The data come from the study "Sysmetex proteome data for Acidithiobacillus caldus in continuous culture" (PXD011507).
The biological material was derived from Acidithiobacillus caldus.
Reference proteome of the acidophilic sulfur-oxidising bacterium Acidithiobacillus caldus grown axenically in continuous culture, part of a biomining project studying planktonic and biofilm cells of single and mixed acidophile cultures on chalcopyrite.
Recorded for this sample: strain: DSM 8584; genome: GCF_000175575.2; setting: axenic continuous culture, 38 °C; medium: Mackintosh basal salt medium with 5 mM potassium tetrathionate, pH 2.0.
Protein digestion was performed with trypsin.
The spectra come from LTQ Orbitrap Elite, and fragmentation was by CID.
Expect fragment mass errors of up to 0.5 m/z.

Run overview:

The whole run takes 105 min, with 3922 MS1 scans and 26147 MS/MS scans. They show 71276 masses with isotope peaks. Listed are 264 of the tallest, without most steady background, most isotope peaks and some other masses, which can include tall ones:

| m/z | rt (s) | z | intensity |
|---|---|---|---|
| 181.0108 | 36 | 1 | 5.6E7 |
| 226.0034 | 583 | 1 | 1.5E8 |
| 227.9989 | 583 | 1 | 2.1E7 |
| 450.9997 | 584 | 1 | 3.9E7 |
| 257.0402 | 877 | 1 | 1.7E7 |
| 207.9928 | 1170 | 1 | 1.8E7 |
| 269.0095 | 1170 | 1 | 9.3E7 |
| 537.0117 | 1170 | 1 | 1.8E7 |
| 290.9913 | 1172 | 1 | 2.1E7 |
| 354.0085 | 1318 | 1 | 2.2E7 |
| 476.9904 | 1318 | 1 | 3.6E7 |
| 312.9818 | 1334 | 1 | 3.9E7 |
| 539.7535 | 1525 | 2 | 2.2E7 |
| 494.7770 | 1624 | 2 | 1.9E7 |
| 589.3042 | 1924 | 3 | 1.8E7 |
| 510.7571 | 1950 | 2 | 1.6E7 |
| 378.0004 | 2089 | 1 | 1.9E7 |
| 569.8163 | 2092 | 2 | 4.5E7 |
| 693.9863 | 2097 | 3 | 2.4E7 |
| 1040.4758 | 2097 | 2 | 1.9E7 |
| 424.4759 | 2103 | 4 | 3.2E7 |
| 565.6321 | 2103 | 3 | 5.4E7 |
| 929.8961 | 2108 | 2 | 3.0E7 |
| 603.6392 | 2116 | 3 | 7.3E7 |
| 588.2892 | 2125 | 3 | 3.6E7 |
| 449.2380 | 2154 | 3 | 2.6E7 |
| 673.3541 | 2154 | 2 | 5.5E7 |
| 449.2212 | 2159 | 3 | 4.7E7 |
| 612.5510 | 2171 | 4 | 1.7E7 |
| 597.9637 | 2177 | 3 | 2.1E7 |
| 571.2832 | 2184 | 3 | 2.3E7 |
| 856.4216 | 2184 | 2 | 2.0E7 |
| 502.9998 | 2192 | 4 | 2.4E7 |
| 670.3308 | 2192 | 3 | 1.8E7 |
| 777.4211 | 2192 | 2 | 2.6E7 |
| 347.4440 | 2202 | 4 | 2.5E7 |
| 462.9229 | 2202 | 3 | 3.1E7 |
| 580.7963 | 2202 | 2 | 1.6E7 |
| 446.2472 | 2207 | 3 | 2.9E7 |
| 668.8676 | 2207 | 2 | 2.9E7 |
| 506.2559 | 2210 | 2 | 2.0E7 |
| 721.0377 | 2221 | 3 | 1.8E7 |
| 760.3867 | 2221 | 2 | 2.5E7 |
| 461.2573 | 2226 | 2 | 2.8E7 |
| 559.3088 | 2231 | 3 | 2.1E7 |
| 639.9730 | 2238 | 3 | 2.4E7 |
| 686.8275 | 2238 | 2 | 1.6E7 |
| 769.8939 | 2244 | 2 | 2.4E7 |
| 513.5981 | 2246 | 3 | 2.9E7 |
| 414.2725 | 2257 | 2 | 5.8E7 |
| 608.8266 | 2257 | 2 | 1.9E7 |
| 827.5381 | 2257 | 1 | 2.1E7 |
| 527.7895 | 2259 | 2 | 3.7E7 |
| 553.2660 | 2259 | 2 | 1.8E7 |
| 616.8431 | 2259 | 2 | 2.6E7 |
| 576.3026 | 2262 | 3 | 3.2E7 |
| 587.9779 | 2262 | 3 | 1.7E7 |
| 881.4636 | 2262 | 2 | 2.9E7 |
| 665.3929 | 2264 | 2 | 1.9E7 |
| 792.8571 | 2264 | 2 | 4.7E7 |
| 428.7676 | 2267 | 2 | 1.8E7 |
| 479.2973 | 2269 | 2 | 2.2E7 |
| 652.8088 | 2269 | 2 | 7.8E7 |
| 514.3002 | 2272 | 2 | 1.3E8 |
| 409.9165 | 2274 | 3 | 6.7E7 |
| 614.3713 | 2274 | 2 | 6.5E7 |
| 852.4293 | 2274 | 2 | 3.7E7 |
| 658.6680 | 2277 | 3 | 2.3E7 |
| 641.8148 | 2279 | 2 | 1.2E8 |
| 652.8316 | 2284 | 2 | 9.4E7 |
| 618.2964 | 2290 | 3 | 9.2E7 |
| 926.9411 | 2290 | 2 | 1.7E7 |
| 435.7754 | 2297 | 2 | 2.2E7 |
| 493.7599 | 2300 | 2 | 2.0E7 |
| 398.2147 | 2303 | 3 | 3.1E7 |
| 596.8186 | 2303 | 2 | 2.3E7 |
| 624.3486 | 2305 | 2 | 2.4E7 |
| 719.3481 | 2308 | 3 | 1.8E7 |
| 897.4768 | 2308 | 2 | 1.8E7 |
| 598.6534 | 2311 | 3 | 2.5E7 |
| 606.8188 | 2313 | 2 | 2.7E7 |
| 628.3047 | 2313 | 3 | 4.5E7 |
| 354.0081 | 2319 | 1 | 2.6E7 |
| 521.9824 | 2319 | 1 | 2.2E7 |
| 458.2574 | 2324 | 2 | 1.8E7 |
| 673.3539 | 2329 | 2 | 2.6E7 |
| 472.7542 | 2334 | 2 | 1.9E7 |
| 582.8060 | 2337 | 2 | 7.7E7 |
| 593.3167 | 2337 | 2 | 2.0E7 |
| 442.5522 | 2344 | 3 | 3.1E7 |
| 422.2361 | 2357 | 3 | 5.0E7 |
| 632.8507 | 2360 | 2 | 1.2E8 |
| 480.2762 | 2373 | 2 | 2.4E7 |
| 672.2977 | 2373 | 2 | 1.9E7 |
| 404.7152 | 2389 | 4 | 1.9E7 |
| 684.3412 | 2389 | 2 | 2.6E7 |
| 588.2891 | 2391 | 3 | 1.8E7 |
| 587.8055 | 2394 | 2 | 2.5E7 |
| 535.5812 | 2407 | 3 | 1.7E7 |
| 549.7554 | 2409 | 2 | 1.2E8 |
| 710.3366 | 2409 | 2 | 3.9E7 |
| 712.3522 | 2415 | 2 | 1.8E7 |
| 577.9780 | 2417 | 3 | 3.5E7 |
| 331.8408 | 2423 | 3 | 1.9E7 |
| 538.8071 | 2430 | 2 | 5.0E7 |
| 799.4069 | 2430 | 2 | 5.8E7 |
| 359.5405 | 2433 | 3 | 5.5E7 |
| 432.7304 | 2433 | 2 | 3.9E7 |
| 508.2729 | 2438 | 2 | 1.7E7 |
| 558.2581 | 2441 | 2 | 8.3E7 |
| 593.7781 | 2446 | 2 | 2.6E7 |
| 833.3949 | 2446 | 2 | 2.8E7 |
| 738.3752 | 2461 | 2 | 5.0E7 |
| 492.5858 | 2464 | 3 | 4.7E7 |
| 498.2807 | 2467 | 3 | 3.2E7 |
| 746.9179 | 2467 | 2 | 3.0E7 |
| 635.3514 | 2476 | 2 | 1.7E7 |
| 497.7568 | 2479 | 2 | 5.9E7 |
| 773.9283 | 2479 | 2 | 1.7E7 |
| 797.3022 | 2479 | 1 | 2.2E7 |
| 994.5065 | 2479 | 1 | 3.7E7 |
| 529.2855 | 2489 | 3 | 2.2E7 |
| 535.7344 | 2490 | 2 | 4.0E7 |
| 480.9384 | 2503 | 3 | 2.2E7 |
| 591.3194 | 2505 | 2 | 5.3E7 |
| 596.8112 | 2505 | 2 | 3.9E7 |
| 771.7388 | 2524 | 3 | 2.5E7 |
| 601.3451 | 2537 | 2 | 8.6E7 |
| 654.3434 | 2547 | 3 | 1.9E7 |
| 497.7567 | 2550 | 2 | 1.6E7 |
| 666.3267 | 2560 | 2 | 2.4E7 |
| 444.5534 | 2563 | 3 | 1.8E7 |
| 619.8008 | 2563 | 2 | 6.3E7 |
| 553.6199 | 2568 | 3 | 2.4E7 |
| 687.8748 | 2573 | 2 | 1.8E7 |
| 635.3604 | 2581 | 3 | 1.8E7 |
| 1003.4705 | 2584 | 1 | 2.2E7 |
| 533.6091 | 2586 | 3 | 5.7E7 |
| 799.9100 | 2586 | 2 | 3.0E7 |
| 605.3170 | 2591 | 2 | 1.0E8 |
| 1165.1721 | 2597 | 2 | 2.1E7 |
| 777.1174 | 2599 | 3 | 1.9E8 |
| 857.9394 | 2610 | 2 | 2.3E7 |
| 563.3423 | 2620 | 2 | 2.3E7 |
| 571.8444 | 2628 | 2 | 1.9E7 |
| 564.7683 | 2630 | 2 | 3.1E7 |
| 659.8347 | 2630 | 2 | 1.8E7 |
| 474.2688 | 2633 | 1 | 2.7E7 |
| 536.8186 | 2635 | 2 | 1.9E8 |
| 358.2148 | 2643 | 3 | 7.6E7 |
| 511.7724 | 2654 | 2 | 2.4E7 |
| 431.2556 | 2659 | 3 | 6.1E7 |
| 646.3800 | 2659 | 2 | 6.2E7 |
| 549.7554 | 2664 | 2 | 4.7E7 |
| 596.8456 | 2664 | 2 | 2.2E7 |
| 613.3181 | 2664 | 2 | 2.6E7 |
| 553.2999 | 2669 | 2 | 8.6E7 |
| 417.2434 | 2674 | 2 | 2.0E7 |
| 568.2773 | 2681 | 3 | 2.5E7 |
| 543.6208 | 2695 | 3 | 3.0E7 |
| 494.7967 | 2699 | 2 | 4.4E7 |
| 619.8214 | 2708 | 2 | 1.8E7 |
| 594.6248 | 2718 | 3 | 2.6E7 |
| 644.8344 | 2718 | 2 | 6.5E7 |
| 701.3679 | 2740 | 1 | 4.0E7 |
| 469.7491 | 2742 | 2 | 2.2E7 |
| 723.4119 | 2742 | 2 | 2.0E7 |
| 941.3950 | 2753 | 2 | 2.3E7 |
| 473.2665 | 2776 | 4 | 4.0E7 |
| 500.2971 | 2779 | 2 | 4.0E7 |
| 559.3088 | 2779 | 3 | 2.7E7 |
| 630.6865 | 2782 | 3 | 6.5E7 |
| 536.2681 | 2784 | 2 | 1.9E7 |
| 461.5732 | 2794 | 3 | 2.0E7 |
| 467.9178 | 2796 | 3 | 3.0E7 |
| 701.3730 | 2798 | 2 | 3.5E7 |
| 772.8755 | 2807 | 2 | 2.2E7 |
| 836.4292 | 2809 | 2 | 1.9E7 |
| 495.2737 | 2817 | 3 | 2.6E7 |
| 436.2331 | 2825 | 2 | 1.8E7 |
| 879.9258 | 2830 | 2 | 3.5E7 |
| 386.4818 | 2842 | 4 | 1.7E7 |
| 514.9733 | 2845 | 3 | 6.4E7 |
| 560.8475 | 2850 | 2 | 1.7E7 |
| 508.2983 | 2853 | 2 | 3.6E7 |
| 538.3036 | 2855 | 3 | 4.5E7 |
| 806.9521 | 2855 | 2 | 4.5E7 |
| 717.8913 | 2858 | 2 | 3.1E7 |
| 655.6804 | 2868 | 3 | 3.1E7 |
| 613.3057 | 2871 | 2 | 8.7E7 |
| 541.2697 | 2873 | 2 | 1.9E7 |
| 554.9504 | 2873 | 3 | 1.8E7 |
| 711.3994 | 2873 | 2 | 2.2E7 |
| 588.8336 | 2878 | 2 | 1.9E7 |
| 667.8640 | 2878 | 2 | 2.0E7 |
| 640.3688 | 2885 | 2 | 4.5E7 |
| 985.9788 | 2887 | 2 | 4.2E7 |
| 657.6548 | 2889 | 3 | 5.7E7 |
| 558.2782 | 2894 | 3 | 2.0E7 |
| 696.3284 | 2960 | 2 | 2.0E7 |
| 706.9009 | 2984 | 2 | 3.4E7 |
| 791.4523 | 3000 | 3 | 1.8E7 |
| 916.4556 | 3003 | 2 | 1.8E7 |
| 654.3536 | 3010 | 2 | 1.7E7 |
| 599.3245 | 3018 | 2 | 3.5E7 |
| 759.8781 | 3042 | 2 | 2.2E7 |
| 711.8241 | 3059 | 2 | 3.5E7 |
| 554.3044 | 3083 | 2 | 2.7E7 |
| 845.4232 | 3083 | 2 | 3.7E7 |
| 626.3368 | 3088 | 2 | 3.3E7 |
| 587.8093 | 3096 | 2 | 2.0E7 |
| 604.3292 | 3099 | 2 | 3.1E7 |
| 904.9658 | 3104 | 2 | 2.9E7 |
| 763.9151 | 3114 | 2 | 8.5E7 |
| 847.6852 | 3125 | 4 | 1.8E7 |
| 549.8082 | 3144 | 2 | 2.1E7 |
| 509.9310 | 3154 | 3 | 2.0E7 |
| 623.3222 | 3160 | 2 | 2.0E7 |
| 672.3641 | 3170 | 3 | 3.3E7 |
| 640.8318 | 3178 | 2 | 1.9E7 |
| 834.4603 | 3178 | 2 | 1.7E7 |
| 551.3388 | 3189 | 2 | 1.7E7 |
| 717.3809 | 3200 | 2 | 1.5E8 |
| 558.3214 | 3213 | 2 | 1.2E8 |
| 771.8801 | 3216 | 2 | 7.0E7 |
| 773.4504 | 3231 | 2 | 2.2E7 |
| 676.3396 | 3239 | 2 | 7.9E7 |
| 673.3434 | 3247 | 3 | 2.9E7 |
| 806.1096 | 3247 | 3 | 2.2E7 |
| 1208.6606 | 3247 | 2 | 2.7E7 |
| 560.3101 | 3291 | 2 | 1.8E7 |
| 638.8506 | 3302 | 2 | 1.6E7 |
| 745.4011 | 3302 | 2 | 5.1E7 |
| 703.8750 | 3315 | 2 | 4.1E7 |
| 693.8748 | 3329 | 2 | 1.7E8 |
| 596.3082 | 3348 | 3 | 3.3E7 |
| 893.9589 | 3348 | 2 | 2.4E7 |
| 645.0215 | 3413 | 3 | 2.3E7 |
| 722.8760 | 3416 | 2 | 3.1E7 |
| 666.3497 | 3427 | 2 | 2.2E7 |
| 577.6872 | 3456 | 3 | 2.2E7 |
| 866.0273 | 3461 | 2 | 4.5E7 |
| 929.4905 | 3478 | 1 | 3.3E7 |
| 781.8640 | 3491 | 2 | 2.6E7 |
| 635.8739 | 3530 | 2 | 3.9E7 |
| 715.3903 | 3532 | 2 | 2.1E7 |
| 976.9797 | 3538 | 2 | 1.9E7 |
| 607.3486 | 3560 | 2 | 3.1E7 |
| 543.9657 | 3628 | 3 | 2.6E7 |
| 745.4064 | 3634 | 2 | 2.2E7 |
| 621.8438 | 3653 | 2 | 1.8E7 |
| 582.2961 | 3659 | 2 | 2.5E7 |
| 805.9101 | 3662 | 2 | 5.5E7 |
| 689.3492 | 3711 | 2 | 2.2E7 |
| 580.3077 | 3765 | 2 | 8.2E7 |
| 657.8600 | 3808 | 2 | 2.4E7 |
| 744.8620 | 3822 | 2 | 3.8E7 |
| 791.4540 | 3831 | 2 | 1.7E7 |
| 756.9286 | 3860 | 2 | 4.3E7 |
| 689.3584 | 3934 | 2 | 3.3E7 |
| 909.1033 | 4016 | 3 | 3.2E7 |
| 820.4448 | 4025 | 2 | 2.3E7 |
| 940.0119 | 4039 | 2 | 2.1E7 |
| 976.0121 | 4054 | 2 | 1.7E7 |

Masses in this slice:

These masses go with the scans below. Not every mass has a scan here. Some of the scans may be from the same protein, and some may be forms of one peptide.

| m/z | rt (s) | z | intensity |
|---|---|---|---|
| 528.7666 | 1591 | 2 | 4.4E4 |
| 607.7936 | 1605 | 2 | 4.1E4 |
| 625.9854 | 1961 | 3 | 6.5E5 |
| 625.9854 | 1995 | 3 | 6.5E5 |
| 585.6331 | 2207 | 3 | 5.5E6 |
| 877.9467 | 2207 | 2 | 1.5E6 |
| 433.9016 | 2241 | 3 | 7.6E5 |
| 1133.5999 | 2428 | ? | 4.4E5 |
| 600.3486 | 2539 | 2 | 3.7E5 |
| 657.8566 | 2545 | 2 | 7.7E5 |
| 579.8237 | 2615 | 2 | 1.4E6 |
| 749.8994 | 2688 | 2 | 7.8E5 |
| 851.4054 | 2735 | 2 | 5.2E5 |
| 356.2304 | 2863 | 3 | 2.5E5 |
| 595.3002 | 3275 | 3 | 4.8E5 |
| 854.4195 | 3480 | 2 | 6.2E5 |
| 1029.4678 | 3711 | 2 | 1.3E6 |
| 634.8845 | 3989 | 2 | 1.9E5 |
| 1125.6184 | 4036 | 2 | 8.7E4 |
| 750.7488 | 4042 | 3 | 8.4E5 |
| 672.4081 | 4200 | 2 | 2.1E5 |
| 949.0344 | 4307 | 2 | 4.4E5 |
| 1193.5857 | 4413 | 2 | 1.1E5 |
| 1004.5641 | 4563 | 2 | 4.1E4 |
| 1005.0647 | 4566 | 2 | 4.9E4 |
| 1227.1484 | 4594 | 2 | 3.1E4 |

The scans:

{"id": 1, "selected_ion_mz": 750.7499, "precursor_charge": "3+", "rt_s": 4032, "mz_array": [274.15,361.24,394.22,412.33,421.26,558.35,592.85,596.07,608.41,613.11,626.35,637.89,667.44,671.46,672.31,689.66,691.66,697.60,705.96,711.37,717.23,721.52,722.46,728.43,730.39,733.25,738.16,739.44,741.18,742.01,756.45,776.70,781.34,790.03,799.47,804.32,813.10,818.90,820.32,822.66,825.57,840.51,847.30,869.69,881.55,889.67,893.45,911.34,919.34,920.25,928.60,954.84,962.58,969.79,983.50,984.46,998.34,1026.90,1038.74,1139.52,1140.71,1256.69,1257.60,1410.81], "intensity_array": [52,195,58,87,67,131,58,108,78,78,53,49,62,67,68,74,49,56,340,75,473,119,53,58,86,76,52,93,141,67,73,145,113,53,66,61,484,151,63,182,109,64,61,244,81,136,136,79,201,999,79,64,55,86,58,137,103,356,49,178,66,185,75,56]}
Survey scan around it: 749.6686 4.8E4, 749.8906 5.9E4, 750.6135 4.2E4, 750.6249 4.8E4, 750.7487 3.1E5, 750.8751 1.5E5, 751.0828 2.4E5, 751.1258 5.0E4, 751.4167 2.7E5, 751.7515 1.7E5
What each peak is:
274.15: y2
394.22: b5-H2O
412.33: b5
421.26: y3
558.35: y4
592.85: y10^2
608.41: b7-H2O
626.35: b7
671.46: y5
705.96: y12^2
717.23: y20^3
721.52: b8-H2O
722.46: b8-H2O+i
739.44: b8
756.45: y13^2
781.34: b16-H2O^2 or y6-H2O
799.47: y6
813.10: y14^2
840.51: b9
869.69: y15^2
920.25: y16^2
969.79: y17^2
984.46: y8
998.34: y18^2
1026.90: y19^2
1038.74: b20^2
1410.81: y12
Candidates:
1. TPGGVTLITPESLGQQLHFVR, probability 0.99

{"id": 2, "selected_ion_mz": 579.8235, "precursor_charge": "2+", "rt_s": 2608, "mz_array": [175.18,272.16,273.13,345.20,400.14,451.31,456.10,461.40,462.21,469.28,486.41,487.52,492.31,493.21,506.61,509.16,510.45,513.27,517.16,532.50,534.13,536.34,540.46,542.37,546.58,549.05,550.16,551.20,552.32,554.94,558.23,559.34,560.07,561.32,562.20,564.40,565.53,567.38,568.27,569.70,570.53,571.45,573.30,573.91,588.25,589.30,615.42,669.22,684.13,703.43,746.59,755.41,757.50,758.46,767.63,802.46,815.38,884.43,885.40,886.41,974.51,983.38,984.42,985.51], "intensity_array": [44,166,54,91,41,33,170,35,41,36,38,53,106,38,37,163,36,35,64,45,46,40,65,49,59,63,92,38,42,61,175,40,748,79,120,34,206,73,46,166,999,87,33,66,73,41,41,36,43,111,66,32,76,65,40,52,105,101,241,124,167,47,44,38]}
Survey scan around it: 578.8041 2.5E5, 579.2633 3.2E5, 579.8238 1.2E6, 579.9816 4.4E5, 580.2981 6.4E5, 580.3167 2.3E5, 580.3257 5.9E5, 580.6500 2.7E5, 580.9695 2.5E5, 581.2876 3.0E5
What each peak is:
456.10: b5
469.28: y4-H2O
570.53: precursor-H2O^2
703.43: y6
802.46: y7
884.43: b9
974.51: y9
Candidates:
1. AIGDVTDIVQK, probability 0.95

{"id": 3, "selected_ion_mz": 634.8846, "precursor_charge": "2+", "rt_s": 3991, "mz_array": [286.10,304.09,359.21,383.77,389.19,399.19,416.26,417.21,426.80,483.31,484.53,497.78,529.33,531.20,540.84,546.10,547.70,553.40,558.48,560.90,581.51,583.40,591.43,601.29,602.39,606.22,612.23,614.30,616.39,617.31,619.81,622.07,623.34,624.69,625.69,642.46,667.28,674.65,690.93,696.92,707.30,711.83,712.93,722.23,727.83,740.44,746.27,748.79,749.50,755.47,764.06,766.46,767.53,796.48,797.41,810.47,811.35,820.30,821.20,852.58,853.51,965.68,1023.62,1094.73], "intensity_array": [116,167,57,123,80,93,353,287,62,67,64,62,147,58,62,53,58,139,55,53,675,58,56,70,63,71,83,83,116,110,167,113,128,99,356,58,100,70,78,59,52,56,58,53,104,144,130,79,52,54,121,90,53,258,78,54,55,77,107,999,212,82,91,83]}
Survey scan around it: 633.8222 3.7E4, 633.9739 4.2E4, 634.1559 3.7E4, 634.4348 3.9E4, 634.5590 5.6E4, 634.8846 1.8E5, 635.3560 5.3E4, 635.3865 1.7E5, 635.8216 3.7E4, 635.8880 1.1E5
What each peak is:
286.10: b3-H2O
304.09: b3
359.21: y3
389.19: a4
399.19: b4-H2O
416.26: y4
417.21: b4
426.80: y8^2
483.31: y9^2
529.33: y5
591.43: y11^2
625.69: precursor-H2O^2
642.46: y6
740.44: b7
755.47: y7
852.58: y8
853.51: b8
965.68: y9
1023.62: b10
1094.73: y10
Candidates:
1. SSELPLILGIAR, probability 0.99

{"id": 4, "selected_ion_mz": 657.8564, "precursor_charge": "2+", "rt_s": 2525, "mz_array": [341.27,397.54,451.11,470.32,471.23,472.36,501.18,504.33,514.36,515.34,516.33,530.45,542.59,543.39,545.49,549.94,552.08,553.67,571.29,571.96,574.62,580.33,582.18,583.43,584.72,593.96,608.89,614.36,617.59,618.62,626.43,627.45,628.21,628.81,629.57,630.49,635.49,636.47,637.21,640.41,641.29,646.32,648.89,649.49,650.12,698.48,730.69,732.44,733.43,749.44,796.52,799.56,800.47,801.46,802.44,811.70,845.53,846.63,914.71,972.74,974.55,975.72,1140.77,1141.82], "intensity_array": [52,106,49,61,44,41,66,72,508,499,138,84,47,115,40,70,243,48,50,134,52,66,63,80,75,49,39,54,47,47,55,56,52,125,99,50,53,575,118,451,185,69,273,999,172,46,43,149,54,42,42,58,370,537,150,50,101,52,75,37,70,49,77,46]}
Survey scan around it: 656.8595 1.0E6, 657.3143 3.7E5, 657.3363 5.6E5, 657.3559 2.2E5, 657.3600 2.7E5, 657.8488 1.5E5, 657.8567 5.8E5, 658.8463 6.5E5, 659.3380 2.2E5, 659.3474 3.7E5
What each peak is:
341.27: b3
470.32: b4
504.33: y5
552.08: y10^2
583.43: b5
648.89: precursor-H2O^2
698.48: b6
732.44: y7
733.43: y7+i
811.70: b7
845.53: y8
846.63: y8+i
974.55: y9
975.72: y9+i
1140.77: b11
1141.82: b11+i
Candidates:
1. VLQELDLNSGAR, probability 0.80
2. something unlisted, probability 0.20

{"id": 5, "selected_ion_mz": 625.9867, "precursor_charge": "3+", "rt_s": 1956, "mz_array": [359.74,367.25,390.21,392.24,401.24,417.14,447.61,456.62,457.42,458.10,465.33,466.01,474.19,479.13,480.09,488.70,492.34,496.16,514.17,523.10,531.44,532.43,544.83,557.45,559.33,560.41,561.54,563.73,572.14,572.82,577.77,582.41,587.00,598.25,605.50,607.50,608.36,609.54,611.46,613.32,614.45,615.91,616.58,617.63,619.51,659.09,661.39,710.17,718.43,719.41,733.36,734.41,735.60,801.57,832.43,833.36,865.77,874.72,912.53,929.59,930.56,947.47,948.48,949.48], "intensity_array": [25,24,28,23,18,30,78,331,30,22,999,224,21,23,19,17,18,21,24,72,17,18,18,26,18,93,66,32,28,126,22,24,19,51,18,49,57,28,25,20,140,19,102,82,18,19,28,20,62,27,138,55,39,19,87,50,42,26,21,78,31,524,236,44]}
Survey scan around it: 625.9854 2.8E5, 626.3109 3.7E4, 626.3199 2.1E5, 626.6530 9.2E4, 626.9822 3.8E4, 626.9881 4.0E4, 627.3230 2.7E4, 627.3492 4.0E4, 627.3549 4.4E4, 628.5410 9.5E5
What each peak is:
390.21: b3
466.01: y8^2
832.43: b7
833.36: b7+i
Candidates:
1. FQNVTELNGRIDEANR, probability 0.55
2. something unlisted, probability 0.45

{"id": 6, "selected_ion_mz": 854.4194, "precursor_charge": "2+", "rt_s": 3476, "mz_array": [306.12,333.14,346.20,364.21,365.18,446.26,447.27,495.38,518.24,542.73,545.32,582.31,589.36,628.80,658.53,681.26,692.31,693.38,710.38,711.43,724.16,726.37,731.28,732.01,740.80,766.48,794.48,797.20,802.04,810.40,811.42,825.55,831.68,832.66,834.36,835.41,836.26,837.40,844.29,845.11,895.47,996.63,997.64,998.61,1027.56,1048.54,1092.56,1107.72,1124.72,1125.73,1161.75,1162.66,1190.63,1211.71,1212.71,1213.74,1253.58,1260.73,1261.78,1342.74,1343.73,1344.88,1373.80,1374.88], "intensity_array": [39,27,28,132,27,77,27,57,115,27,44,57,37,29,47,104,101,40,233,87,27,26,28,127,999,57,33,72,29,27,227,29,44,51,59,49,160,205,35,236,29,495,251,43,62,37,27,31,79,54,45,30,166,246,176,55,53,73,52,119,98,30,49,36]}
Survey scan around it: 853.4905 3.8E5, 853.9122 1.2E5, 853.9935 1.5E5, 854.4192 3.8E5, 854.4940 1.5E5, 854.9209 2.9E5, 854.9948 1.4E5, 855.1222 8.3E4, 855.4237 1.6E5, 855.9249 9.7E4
What each peak is:
306.12: y2
518.24: y4
681.26: y5
794.48: y6
895.47: y7
1027.56: b10
1190.63: b11
1253.58: y11
Candidates:
1. LEVIGDADTLYPDMR, probability 0.90

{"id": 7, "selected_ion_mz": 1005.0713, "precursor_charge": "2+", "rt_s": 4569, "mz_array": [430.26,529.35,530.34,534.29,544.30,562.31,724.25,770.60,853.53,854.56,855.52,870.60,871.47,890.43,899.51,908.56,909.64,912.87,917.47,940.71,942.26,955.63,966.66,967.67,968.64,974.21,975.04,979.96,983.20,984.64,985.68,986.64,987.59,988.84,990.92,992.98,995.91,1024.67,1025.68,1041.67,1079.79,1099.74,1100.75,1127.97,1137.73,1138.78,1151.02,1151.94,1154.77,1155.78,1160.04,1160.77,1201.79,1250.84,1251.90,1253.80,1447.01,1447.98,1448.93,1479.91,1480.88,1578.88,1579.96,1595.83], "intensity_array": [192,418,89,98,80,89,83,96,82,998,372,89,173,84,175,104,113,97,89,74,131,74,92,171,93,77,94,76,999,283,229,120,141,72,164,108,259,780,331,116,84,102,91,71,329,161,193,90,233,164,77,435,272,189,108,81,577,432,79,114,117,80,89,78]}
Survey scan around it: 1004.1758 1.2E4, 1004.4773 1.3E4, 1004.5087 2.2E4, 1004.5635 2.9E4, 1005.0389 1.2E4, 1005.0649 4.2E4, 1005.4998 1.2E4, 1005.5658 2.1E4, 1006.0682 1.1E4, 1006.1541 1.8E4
What each peak is:
430.26: y4
529.35: y5
530.34: y5+i
534.29: a5
544.30: b5-H2O
562.31: b5
724.25: y14^2
853.53: b8-H2O
854.56: y8
855.52: y8+i
871.47: b8
966.66: b9-H2O
967.67: y9
968.64: y9+i
984.64: b9
995.91: precursor-H2O^2
1024.67: y10
1025.68: y10+i
1041.67: b10
1137.73: y11
1138.78: y11+i
1154.77: b11
1155.78: b11+i
1250.84: y12
1251.90: y12+i
1447.01: y14
1447.98: y14+i
1479.91: b14
1480.88: b14+i
1578.88: b15
1579.96: b15+i
Candidates:
1. VPDSYPVLLGLPIDVPSAR with an M+1 precursor, probability 0.98

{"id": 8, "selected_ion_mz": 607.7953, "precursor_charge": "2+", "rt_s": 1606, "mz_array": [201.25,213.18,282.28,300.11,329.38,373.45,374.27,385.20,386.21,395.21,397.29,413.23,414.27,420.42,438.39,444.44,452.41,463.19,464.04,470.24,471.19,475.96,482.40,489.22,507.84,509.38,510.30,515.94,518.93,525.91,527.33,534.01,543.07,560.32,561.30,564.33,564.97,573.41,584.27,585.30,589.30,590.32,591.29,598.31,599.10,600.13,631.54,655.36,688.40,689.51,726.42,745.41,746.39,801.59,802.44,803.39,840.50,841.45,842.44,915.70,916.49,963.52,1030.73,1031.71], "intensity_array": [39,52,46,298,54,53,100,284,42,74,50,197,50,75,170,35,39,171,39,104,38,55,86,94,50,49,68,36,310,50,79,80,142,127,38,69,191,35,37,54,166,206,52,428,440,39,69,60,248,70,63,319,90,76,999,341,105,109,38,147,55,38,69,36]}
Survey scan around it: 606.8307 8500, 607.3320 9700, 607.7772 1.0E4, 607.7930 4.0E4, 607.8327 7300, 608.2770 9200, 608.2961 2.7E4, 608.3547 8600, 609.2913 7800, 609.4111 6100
What each peak is:
282.28: b3-H2O
300.11: b3
374.27: y3
385.20: a4
395.21: b4-H2O
413.23: b4
414.27: b4+i
452.41: b5-H2O
470.24: b5
489.22: y4
509.38: b6-H2O
515.94: y11^2
527.33: b6
560.32: y5
561.30: y5+i
564.33: y12^2
584.27: b7
599.10: precursor-H2O^2
655.36: b8
688.40: y7
689.51: y7+i
726.42: b9
745.41: y8
746.39: y8+i
802.44: y9
803.39: y9+i
841.45: b10
842.44: b10+i
915.70: y10
Candidates:
1. SPDIGGGAADAQR, probability 0.99

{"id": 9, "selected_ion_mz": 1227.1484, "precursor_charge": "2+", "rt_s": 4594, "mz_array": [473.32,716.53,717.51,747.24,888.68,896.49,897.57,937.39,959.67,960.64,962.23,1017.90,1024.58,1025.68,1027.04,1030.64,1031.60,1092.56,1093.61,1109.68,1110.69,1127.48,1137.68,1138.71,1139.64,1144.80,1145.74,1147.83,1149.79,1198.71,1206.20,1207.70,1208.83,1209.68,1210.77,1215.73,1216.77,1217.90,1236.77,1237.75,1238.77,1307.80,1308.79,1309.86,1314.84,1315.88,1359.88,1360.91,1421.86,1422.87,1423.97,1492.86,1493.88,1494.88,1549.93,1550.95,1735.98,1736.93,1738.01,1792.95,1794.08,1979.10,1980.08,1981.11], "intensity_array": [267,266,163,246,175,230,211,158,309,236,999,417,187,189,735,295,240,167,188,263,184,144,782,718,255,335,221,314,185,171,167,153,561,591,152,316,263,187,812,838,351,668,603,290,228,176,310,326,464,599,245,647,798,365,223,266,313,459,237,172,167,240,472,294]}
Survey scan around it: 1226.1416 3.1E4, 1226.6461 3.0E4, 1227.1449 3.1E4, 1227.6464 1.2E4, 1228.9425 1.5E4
What each peak is:
1024.58: b8
1109.68: a9
1137.68: b9
1144.80: y10
1198.71: y11-NH3
1215.73: y11
1216.77: y11+i
1422.87: b12
1423.97: b12+i
Candidates:
1. YWVLFDEALTALSDATTKPRR, probability 0.75
2. something unlisted, probability 0.25

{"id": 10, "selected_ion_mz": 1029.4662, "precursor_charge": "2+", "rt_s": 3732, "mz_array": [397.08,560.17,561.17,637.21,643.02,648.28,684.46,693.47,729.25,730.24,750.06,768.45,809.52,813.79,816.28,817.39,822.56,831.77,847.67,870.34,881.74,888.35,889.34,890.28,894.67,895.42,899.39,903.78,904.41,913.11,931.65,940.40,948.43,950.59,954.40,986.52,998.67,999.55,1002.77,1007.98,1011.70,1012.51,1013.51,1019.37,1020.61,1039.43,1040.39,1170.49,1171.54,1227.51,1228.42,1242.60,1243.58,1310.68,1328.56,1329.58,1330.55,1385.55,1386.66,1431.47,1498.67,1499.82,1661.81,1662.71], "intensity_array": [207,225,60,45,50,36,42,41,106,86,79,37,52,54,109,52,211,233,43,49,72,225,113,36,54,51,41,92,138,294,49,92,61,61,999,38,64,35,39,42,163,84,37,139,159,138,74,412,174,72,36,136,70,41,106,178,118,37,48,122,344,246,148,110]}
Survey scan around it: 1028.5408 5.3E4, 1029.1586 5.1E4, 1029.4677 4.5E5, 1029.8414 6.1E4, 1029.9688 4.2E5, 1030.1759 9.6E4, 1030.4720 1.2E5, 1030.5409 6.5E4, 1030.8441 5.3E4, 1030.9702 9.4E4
What each peak is: -
Candidates: unidentified

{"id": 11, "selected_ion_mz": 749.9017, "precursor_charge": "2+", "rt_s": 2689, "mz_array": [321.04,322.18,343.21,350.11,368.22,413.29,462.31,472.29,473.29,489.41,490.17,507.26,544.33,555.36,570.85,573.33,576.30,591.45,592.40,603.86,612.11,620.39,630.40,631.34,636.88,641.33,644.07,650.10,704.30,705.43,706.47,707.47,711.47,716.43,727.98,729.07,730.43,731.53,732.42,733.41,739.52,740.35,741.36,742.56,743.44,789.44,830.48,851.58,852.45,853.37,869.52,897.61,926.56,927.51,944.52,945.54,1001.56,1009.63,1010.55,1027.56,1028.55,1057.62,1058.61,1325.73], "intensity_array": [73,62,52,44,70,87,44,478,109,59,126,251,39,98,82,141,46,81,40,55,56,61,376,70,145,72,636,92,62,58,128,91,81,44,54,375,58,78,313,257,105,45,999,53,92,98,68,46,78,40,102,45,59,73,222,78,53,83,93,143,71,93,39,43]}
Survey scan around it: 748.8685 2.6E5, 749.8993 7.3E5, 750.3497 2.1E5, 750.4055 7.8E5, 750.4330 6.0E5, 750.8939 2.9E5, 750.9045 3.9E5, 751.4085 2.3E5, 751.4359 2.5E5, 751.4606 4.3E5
What each peak is:
472.29: y4
473.29: y4+i
555.36: b5
573.33: y5
630.40: y6
631.34: y6+i
650.10: y12^2
741.36: precursor-H2O^2
743.44: y7
830.48: y8
851.58: b8-H2O
852.45: b8-NH3
853.37: b8-NH3+i
869.52: b8
927.51: y9-NH3
944.52: y9
945.54: y9+i
1009.63: b10-H2O
1010.55: b10-NH3
1027.56: b10
1028.55: b10+i
1057.62: y10
1058.61: y10+i
Candidates:
1. AELQINSLGTPEAR, probability 0.99

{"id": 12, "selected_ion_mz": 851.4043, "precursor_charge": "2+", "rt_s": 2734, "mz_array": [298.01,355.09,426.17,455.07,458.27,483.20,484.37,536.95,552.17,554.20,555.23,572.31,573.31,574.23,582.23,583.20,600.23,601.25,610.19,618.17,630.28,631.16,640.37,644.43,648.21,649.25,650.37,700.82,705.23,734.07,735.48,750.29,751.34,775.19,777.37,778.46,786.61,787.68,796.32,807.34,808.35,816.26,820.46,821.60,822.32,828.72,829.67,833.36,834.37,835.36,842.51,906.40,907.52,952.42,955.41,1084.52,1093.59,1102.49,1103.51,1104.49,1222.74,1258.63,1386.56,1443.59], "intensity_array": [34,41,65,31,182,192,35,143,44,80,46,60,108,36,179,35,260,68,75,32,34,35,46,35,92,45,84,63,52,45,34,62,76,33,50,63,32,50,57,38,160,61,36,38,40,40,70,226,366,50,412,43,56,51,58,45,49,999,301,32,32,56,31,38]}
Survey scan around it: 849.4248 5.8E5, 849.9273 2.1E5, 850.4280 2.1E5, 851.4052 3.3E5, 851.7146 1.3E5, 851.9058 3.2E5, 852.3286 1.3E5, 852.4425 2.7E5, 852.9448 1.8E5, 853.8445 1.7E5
What each peak is:
298.01: b2-H2O
355.09: b3-H2O
426.17: b4-H2O
483.20: b5-H2O
484.37: b5-H2O+i
572.31: a6
582.23: b6-H2O
583.20: b6-H2O+i
600.23: b6
777.37: y7
796.32: b8
842.51: precursor-H2O^2
906.40: y8
907.52: b9-H2O
1084.52: y10-H2O
1102.49: y10
1103.51: y10+i
1258.63: y12
1386.56: y14
Candidates:
1. EWGAGVPVETDGVEEK, probability 0.90

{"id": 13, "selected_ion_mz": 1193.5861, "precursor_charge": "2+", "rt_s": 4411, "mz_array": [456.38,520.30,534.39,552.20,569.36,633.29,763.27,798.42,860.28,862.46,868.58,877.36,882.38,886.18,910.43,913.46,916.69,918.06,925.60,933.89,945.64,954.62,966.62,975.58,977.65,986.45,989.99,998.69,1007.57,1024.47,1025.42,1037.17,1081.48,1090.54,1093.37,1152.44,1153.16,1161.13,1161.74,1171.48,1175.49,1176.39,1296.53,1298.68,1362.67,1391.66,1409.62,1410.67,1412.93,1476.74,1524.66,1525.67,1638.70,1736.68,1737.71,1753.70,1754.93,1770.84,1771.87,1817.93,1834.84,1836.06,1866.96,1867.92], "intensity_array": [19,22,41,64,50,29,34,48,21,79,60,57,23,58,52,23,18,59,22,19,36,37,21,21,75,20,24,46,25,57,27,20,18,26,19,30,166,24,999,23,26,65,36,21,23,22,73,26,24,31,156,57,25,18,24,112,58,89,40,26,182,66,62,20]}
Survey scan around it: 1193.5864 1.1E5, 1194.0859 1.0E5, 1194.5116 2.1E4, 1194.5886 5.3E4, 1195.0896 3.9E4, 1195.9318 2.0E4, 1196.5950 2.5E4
What each peak is: -
Candidates: unassigned

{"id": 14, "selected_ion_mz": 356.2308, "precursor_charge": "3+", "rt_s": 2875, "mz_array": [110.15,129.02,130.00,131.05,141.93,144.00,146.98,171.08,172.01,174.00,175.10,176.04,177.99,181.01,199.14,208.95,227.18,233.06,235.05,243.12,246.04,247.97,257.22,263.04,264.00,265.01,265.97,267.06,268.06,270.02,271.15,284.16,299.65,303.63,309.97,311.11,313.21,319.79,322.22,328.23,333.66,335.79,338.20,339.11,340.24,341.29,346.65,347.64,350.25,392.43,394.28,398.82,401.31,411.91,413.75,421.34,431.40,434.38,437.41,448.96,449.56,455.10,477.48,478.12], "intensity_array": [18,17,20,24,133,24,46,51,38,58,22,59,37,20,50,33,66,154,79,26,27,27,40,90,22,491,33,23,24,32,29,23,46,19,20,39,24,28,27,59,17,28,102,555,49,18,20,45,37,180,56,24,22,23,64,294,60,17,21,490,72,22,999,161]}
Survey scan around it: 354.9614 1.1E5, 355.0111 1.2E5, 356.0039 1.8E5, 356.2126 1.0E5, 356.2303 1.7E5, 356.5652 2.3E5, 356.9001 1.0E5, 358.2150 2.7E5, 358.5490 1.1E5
What each peak is:
171.08: b2
284.16: b3
392.43: y6^2
401.31: y3
448.96: y7^2
477.48: y8^2
Candidates:
1. LGLLRLPER, probability 0.99

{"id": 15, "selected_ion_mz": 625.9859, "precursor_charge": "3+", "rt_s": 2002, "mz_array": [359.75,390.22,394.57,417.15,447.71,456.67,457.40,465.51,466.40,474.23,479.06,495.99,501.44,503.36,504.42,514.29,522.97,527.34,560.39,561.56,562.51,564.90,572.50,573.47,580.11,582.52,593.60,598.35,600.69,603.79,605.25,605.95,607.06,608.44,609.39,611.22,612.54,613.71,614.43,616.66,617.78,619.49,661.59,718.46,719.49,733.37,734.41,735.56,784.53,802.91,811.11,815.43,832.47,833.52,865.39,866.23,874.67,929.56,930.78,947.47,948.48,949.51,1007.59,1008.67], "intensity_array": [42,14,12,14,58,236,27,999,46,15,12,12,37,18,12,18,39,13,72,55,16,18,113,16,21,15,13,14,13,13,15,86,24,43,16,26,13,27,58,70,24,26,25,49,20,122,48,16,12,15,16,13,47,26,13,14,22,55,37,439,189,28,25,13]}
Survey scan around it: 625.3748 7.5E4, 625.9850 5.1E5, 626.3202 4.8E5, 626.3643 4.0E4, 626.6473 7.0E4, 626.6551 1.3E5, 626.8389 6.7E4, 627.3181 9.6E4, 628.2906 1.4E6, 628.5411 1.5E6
What each peak is:
456.67: y8-H2O^2
522.97: y9^2
832.47: b7
833.52: b7+i
Candidates:
1. FQNVTELNGRIDEANR, probability 0.80
2. something unlisted, probability 0.20

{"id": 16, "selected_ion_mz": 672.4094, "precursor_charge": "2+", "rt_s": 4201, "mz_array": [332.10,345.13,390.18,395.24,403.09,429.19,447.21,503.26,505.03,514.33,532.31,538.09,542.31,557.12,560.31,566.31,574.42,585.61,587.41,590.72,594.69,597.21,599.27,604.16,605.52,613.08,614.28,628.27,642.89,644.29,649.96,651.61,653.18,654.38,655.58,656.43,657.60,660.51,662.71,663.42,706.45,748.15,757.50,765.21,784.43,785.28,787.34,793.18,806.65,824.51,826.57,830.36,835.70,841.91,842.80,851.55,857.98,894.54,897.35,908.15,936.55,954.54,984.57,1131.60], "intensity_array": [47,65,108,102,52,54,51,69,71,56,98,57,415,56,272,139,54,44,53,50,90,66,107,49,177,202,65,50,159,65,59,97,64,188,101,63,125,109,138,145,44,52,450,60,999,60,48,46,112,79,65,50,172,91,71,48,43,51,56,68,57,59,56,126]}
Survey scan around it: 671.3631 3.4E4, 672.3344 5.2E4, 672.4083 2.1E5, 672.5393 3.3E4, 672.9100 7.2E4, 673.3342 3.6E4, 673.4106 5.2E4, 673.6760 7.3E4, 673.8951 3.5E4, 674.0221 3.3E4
What each peak is:
390.18: y3
429.19: b4-H2O
447.21: b4
503.26: y4
532.31: a5
542.31: b5-H2O
560.31: b5
566.31: y10^2
574.42: y5
663.42: precursor-H2O^2
784.43: y7
785.28: y7+i
936.55: b9-H2O
954.54: b9
984.57: y9
1131.60: y10
Candidates:
1. VIFSLPLALSQR, probability 0.99

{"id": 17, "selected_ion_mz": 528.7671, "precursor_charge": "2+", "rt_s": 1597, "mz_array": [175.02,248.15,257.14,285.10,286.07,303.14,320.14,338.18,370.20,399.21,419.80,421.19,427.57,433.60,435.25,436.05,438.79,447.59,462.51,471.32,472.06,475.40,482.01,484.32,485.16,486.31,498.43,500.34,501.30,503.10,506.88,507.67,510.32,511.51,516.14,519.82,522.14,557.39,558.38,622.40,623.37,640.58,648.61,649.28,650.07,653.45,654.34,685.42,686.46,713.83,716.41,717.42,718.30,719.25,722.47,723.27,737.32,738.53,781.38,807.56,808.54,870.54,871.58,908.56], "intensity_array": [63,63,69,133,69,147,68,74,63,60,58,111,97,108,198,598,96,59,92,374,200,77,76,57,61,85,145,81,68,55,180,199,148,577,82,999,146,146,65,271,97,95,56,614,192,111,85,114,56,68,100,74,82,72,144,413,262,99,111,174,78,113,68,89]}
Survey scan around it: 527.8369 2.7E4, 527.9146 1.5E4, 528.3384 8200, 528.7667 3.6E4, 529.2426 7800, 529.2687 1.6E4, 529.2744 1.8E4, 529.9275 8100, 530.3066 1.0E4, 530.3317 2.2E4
What each peak is:
175.02: y1
303.14: b2-NH3
320.14: b2
435.25: b3
475.40: y4
519.82: precursor-H2O^2
622.40: y5
623.37: y5+i
653.45: b5
737.32: y6
781.38: b6
Candidates:
1. YRDFAQTR, probability 0.95

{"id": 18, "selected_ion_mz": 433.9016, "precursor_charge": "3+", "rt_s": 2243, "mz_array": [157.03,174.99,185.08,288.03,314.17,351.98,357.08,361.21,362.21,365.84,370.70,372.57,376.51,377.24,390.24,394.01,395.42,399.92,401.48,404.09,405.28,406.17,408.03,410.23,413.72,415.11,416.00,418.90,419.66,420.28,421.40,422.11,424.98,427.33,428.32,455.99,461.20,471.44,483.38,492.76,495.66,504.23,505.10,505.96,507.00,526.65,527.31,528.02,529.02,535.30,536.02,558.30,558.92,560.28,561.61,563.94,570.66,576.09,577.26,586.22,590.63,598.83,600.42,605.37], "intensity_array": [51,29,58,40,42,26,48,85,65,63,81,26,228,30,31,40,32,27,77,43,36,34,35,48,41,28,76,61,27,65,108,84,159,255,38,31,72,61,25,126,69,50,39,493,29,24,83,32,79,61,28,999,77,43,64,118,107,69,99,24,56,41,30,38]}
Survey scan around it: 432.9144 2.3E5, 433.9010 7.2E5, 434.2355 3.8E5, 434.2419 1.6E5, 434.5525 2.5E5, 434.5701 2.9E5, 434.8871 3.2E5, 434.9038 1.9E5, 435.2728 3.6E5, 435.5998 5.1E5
What each peak is:
370.70: b6^2
390.24: y3
461.20: y4
505.96: b9^2
560.28: y5
Candidates:
1. RAHDFLVATNR, probability 0.90

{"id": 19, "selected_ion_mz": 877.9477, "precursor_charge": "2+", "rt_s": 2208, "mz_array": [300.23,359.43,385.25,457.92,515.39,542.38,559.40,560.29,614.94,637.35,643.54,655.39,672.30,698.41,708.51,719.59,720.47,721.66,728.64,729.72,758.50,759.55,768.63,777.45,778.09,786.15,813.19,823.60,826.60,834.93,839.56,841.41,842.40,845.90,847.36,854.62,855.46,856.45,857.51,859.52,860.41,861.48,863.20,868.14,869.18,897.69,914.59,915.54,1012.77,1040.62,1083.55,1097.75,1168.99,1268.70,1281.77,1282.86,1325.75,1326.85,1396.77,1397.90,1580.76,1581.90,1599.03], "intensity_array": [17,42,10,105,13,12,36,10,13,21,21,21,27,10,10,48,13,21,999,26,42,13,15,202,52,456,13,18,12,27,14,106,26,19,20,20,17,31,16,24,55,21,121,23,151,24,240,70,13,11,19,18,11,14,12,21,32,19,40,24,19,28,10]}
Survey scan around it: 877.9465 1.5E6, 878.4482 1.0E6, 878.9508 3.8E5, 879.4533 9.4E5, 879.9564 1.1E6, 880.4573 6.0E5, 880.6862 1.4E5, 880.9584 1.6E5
Against scan 8, this peptide measures about 540.30 Da heavier. Recurring here: scan 8's b8 and b10. Shifted by that mass, divided by the ion's charge: scan 8's y3 to 914.59 (y8 here), y11^2 to 786.15 (y16^2 here).
What each peak is:
359.43: y3
559.40: y5
560.29: y5+i
637.35: b8-H2O
643.54: y13^2
655.39: b8
719.59: y15-H2O^2
728.64: y15^2
786.15: y16^2
841.41: b10
842.40: b10+i
869.18: precursor-H2O^2
897.69: y8-NH3
914.59: y8
915.54: y8+i
1325.75: y14-NH3
1326.85: y14-NH3+i
1396.77: b15
1397.90: b15+i
Candidates:
1. SPDIGGGAADAQRAEALR, probability 0.99

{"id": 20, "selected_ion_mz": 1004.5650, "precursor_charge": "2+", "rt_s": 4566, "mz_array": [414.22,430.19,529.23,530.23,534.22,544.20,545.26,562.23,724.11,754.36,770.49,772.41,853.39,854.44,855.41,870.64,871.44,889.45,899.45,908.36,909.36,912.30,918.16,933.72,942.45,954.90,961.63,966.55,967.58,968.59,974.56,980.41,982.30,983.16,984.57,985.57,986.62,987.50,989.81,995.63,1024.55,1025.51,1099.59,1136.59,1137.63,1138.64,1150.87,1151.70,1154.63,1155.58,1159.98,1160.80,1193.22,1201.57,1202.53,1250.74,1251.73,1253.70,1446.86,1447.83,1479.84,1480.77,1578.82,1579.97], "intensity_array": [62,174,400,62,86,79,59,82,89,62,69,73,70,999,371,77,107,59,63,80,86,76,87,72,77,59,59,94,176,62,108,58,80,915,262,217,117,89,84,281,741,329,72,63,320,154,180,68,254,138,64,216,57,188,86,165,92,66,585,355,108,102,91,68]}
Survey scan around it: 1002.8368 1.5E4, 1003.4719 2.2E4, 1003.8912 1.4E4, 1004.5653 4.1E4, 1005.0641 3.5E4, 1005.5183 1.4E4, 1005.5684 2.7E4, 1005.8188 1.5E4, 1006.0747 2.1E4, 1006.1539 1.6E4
What each peak is:
430.19: y4
529.23: y5
530.23: y5+i
534.22: a5
544.20: b5-H2O
562.23: b5
724.11: y14^2
853.39: b8-H2O
854.44: y8
855.41: y8+i
871.44: b8
966.55: b9-H2O
967.58: y9
968.59: y9+i
984.57: b9
995.63: precursor-H2O^2
1024.55: y10
1025.51: y10+i
1136.59: b11-H2O
1137.63: y11
1138.64: y11+i
1154.63: b11
1155.58: b11+i
1250.74: y12
1251.73: b12
1446.86: y14
1447.83: y14+i
1479.84: b14
1480.77: b14+i
1578.82: b15
1579.97: b15+i
Candidates:
1. VPDSYPVLLGLPIDVPSAR, probability 0.99

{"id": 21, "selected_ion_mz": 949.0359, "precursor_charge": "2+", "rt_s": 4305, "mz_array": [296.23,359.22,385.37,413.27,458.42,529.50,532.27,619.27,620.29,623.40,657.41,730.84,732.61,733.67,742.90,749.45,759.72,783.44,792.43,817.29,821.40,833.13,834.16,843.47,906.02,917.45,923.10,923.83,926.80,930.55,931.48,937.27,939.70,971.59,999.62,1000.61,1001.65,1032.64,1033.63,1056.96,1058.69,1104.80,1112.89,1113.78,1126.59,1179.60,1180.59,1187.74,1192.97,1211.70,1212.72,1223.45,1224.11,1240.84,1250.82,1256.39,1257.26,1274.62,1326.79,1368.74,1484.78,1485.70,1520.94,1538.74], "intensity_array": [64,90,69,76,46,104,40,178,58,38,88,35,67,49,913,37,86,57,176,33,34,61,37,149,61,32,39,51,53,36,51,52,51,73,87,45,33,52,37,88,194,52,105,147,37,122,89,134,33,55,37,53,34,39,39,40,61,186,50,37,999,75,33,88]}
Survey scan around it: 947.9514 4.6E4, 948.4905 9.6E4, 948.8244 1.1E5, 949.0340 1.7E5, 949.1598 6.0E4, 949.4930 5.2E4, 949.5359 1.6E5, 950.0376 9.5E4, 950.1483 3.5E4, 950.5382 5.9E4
What each peak is: -
Candidates: unidentified

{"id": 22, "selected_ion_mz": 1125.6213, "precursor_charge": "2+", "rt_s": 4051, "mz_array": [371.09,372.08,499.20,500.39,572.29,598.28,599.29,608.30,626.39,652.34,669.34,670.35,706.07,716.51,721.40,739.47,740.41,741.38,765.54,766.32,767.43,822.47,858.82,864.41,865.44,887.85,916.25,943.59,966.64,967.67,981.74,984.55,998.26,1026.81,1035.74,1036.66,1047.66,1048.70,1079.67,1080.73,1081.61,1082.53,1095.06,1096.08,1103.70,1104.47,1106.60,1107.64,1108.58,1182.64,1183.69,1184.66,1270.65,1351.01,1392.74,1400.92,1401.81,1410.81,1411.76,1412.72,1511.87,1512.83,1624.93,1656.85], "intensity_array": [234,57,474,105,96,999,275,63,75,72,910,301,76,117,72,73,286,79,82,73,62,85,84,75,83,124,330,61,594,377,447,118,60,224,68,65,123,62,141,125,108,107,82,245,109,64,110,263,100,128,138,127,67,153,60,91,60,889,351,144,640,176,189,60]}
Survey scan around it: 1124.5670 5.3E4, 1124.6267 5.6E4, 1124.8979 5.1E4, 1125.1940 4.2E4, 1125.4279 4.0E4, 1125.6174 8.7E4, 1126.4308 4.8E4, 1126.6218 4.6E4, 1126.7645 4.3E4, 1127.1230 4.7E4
The same neutral mass as scan 1, at another charge and at about the same time. Recurring here: that scan's b7, b8, y8, y12, y12^2, y18^2 and y19^2.
What each peak is:
608.30: b7-H2O
626.39: b7
706.07: y12^2
721.40: b8-H2O
739.47: b8
822.47: b9-H2O
966.64: y8-H2O
967.67: y8-H2O+i
984.55: y8
998.26: y18^2
1026.81: y19^2
1079.67: y9-H2O
1392.74: y12-H2O
1410.81: y12
1411.76: y12+i
1511.87: y13
1512.83: y13+i
1624.93: y14
Candidates:
1. TPGGVTLITPESLGQQLHFVR, probability 0.90

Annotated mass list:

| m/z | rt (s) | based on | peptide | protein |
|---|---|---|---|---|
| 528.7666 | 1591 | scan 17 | YRDFAQTR | thiG |
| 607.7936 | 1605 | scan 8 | SPDIGGGAADAQR | Malate dehydrogenase (A0A1E7YTR1) |
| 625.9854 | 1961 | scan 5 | FQNVTELNGRIDEANR (uncertain) | Small-conductance mechanosensitive channel (A0A1E7YJL4), if the peptide is right |
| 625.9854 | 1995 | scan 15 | FQNVTELNGRIDEANR (uncertain) | Small-conductance mechanosensitive channel (A0A1E7YJL4), if the peptide is right |
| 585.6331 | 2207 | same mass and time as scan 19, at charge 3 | SPDIGGGAADAQRAEALR | Malate dehydrogenase (A0A1E7YTR1) |
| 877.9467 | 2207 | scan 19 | SPDIGGGAADAQRAEALR | Malate dehydrogenase (A0A1E7YTR1) |
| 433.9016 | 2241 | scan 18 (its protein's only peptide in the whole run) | RAHDFLVATNR | rpmF (rests on one peptide) |
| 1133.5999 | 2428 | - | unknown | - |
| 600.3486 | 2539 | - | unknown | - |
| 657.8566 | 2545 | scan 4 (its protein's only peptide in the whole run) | VLQELDLNSGAR (uncertain) | Protein-L-isoaspartate O-methyltransferase (A0A1E7YPJ5), if the peptide is right (rests on one peptide) |
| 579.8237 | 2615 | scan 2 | AIGDVTDIVQK | hisS |
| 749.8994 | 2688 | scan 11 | AELQINSLGTPEAR | hisS |
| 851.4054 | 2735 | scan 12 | EWGAGVPVETDGVEEK | ispH |
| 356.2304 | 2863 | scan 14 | LGLLRLPER | speA |
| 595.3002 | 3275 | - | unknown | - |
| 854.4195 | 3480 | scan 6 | LEVIGDADTLYPDMR | thiG |
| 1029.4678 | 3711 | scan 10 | unknown | - |
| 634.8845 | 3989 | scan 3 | SSELPLILGIAR | speA |
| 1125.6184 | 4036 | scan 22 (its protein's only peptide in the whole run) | TPGGVTLITPESLGQQLHFVR | glgC (rests on one peptide) |
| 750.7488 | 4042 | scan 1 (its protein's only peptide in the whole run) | TPGGVTLITPESLGQQLHFVR | glgC (rests on one peptide) |
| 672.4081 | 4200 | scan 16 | VIFSLPLALSQR | ispH |
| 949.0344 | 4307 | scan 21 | unknown | - |
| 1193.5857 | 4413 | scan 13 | unknown | - |
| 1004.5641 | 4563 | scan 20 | VPDSYPVLLGLPIDVPSAR | Small-conductance mechanosensitive channel (A0A1E7YJL4) |
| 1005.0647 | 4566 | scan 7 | VPDSYPVLLGLPIDVPSAR with an M+1 precursor | Small-conductance mechanosensitive channel (A0A1E7YJL4) |
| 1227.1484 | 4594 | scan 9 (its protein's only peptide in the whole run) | YWVLFDEALTALSDATTKPRR (uncertain) | PAS domain S-box protein (A0A1E7YS59), if the peptide is right (rests on one peptide) |

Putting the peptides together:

- Scans 2 and 11: 2 peptides of Histidine--tRNA ligase (hisS, A0A1E7YLL5). These scans cover residues 56-66 and 160-173 of its 441 residues.
- Scans 3 and 14: 2 peptides of Biosynthetic arginine decarboxylase (speA, A0A1E7YY09). These scans cover residues 174-185 and 409-417 of its 629 residues.
- Scans 6 and 17: 2 peptides of Thiazole synthase (thiG, A0A1E7YY84). These scans cover residues 25-32 and 103-117 of its 260 residues.
- Scans 8 and 19: 2 peptides of Malate dehydrogenase (BAE30_10945, A0A1E7YTR1). These scans cover residues 9-26 of its 312 residues.
- Scans 12 and 16: 2 peptides of 4-hydroxy-3-methylbut-2-enyl diphosphate reductase (ispH, A0A1E7YIW7). These scans cover residues 282-309 of its 315 residues.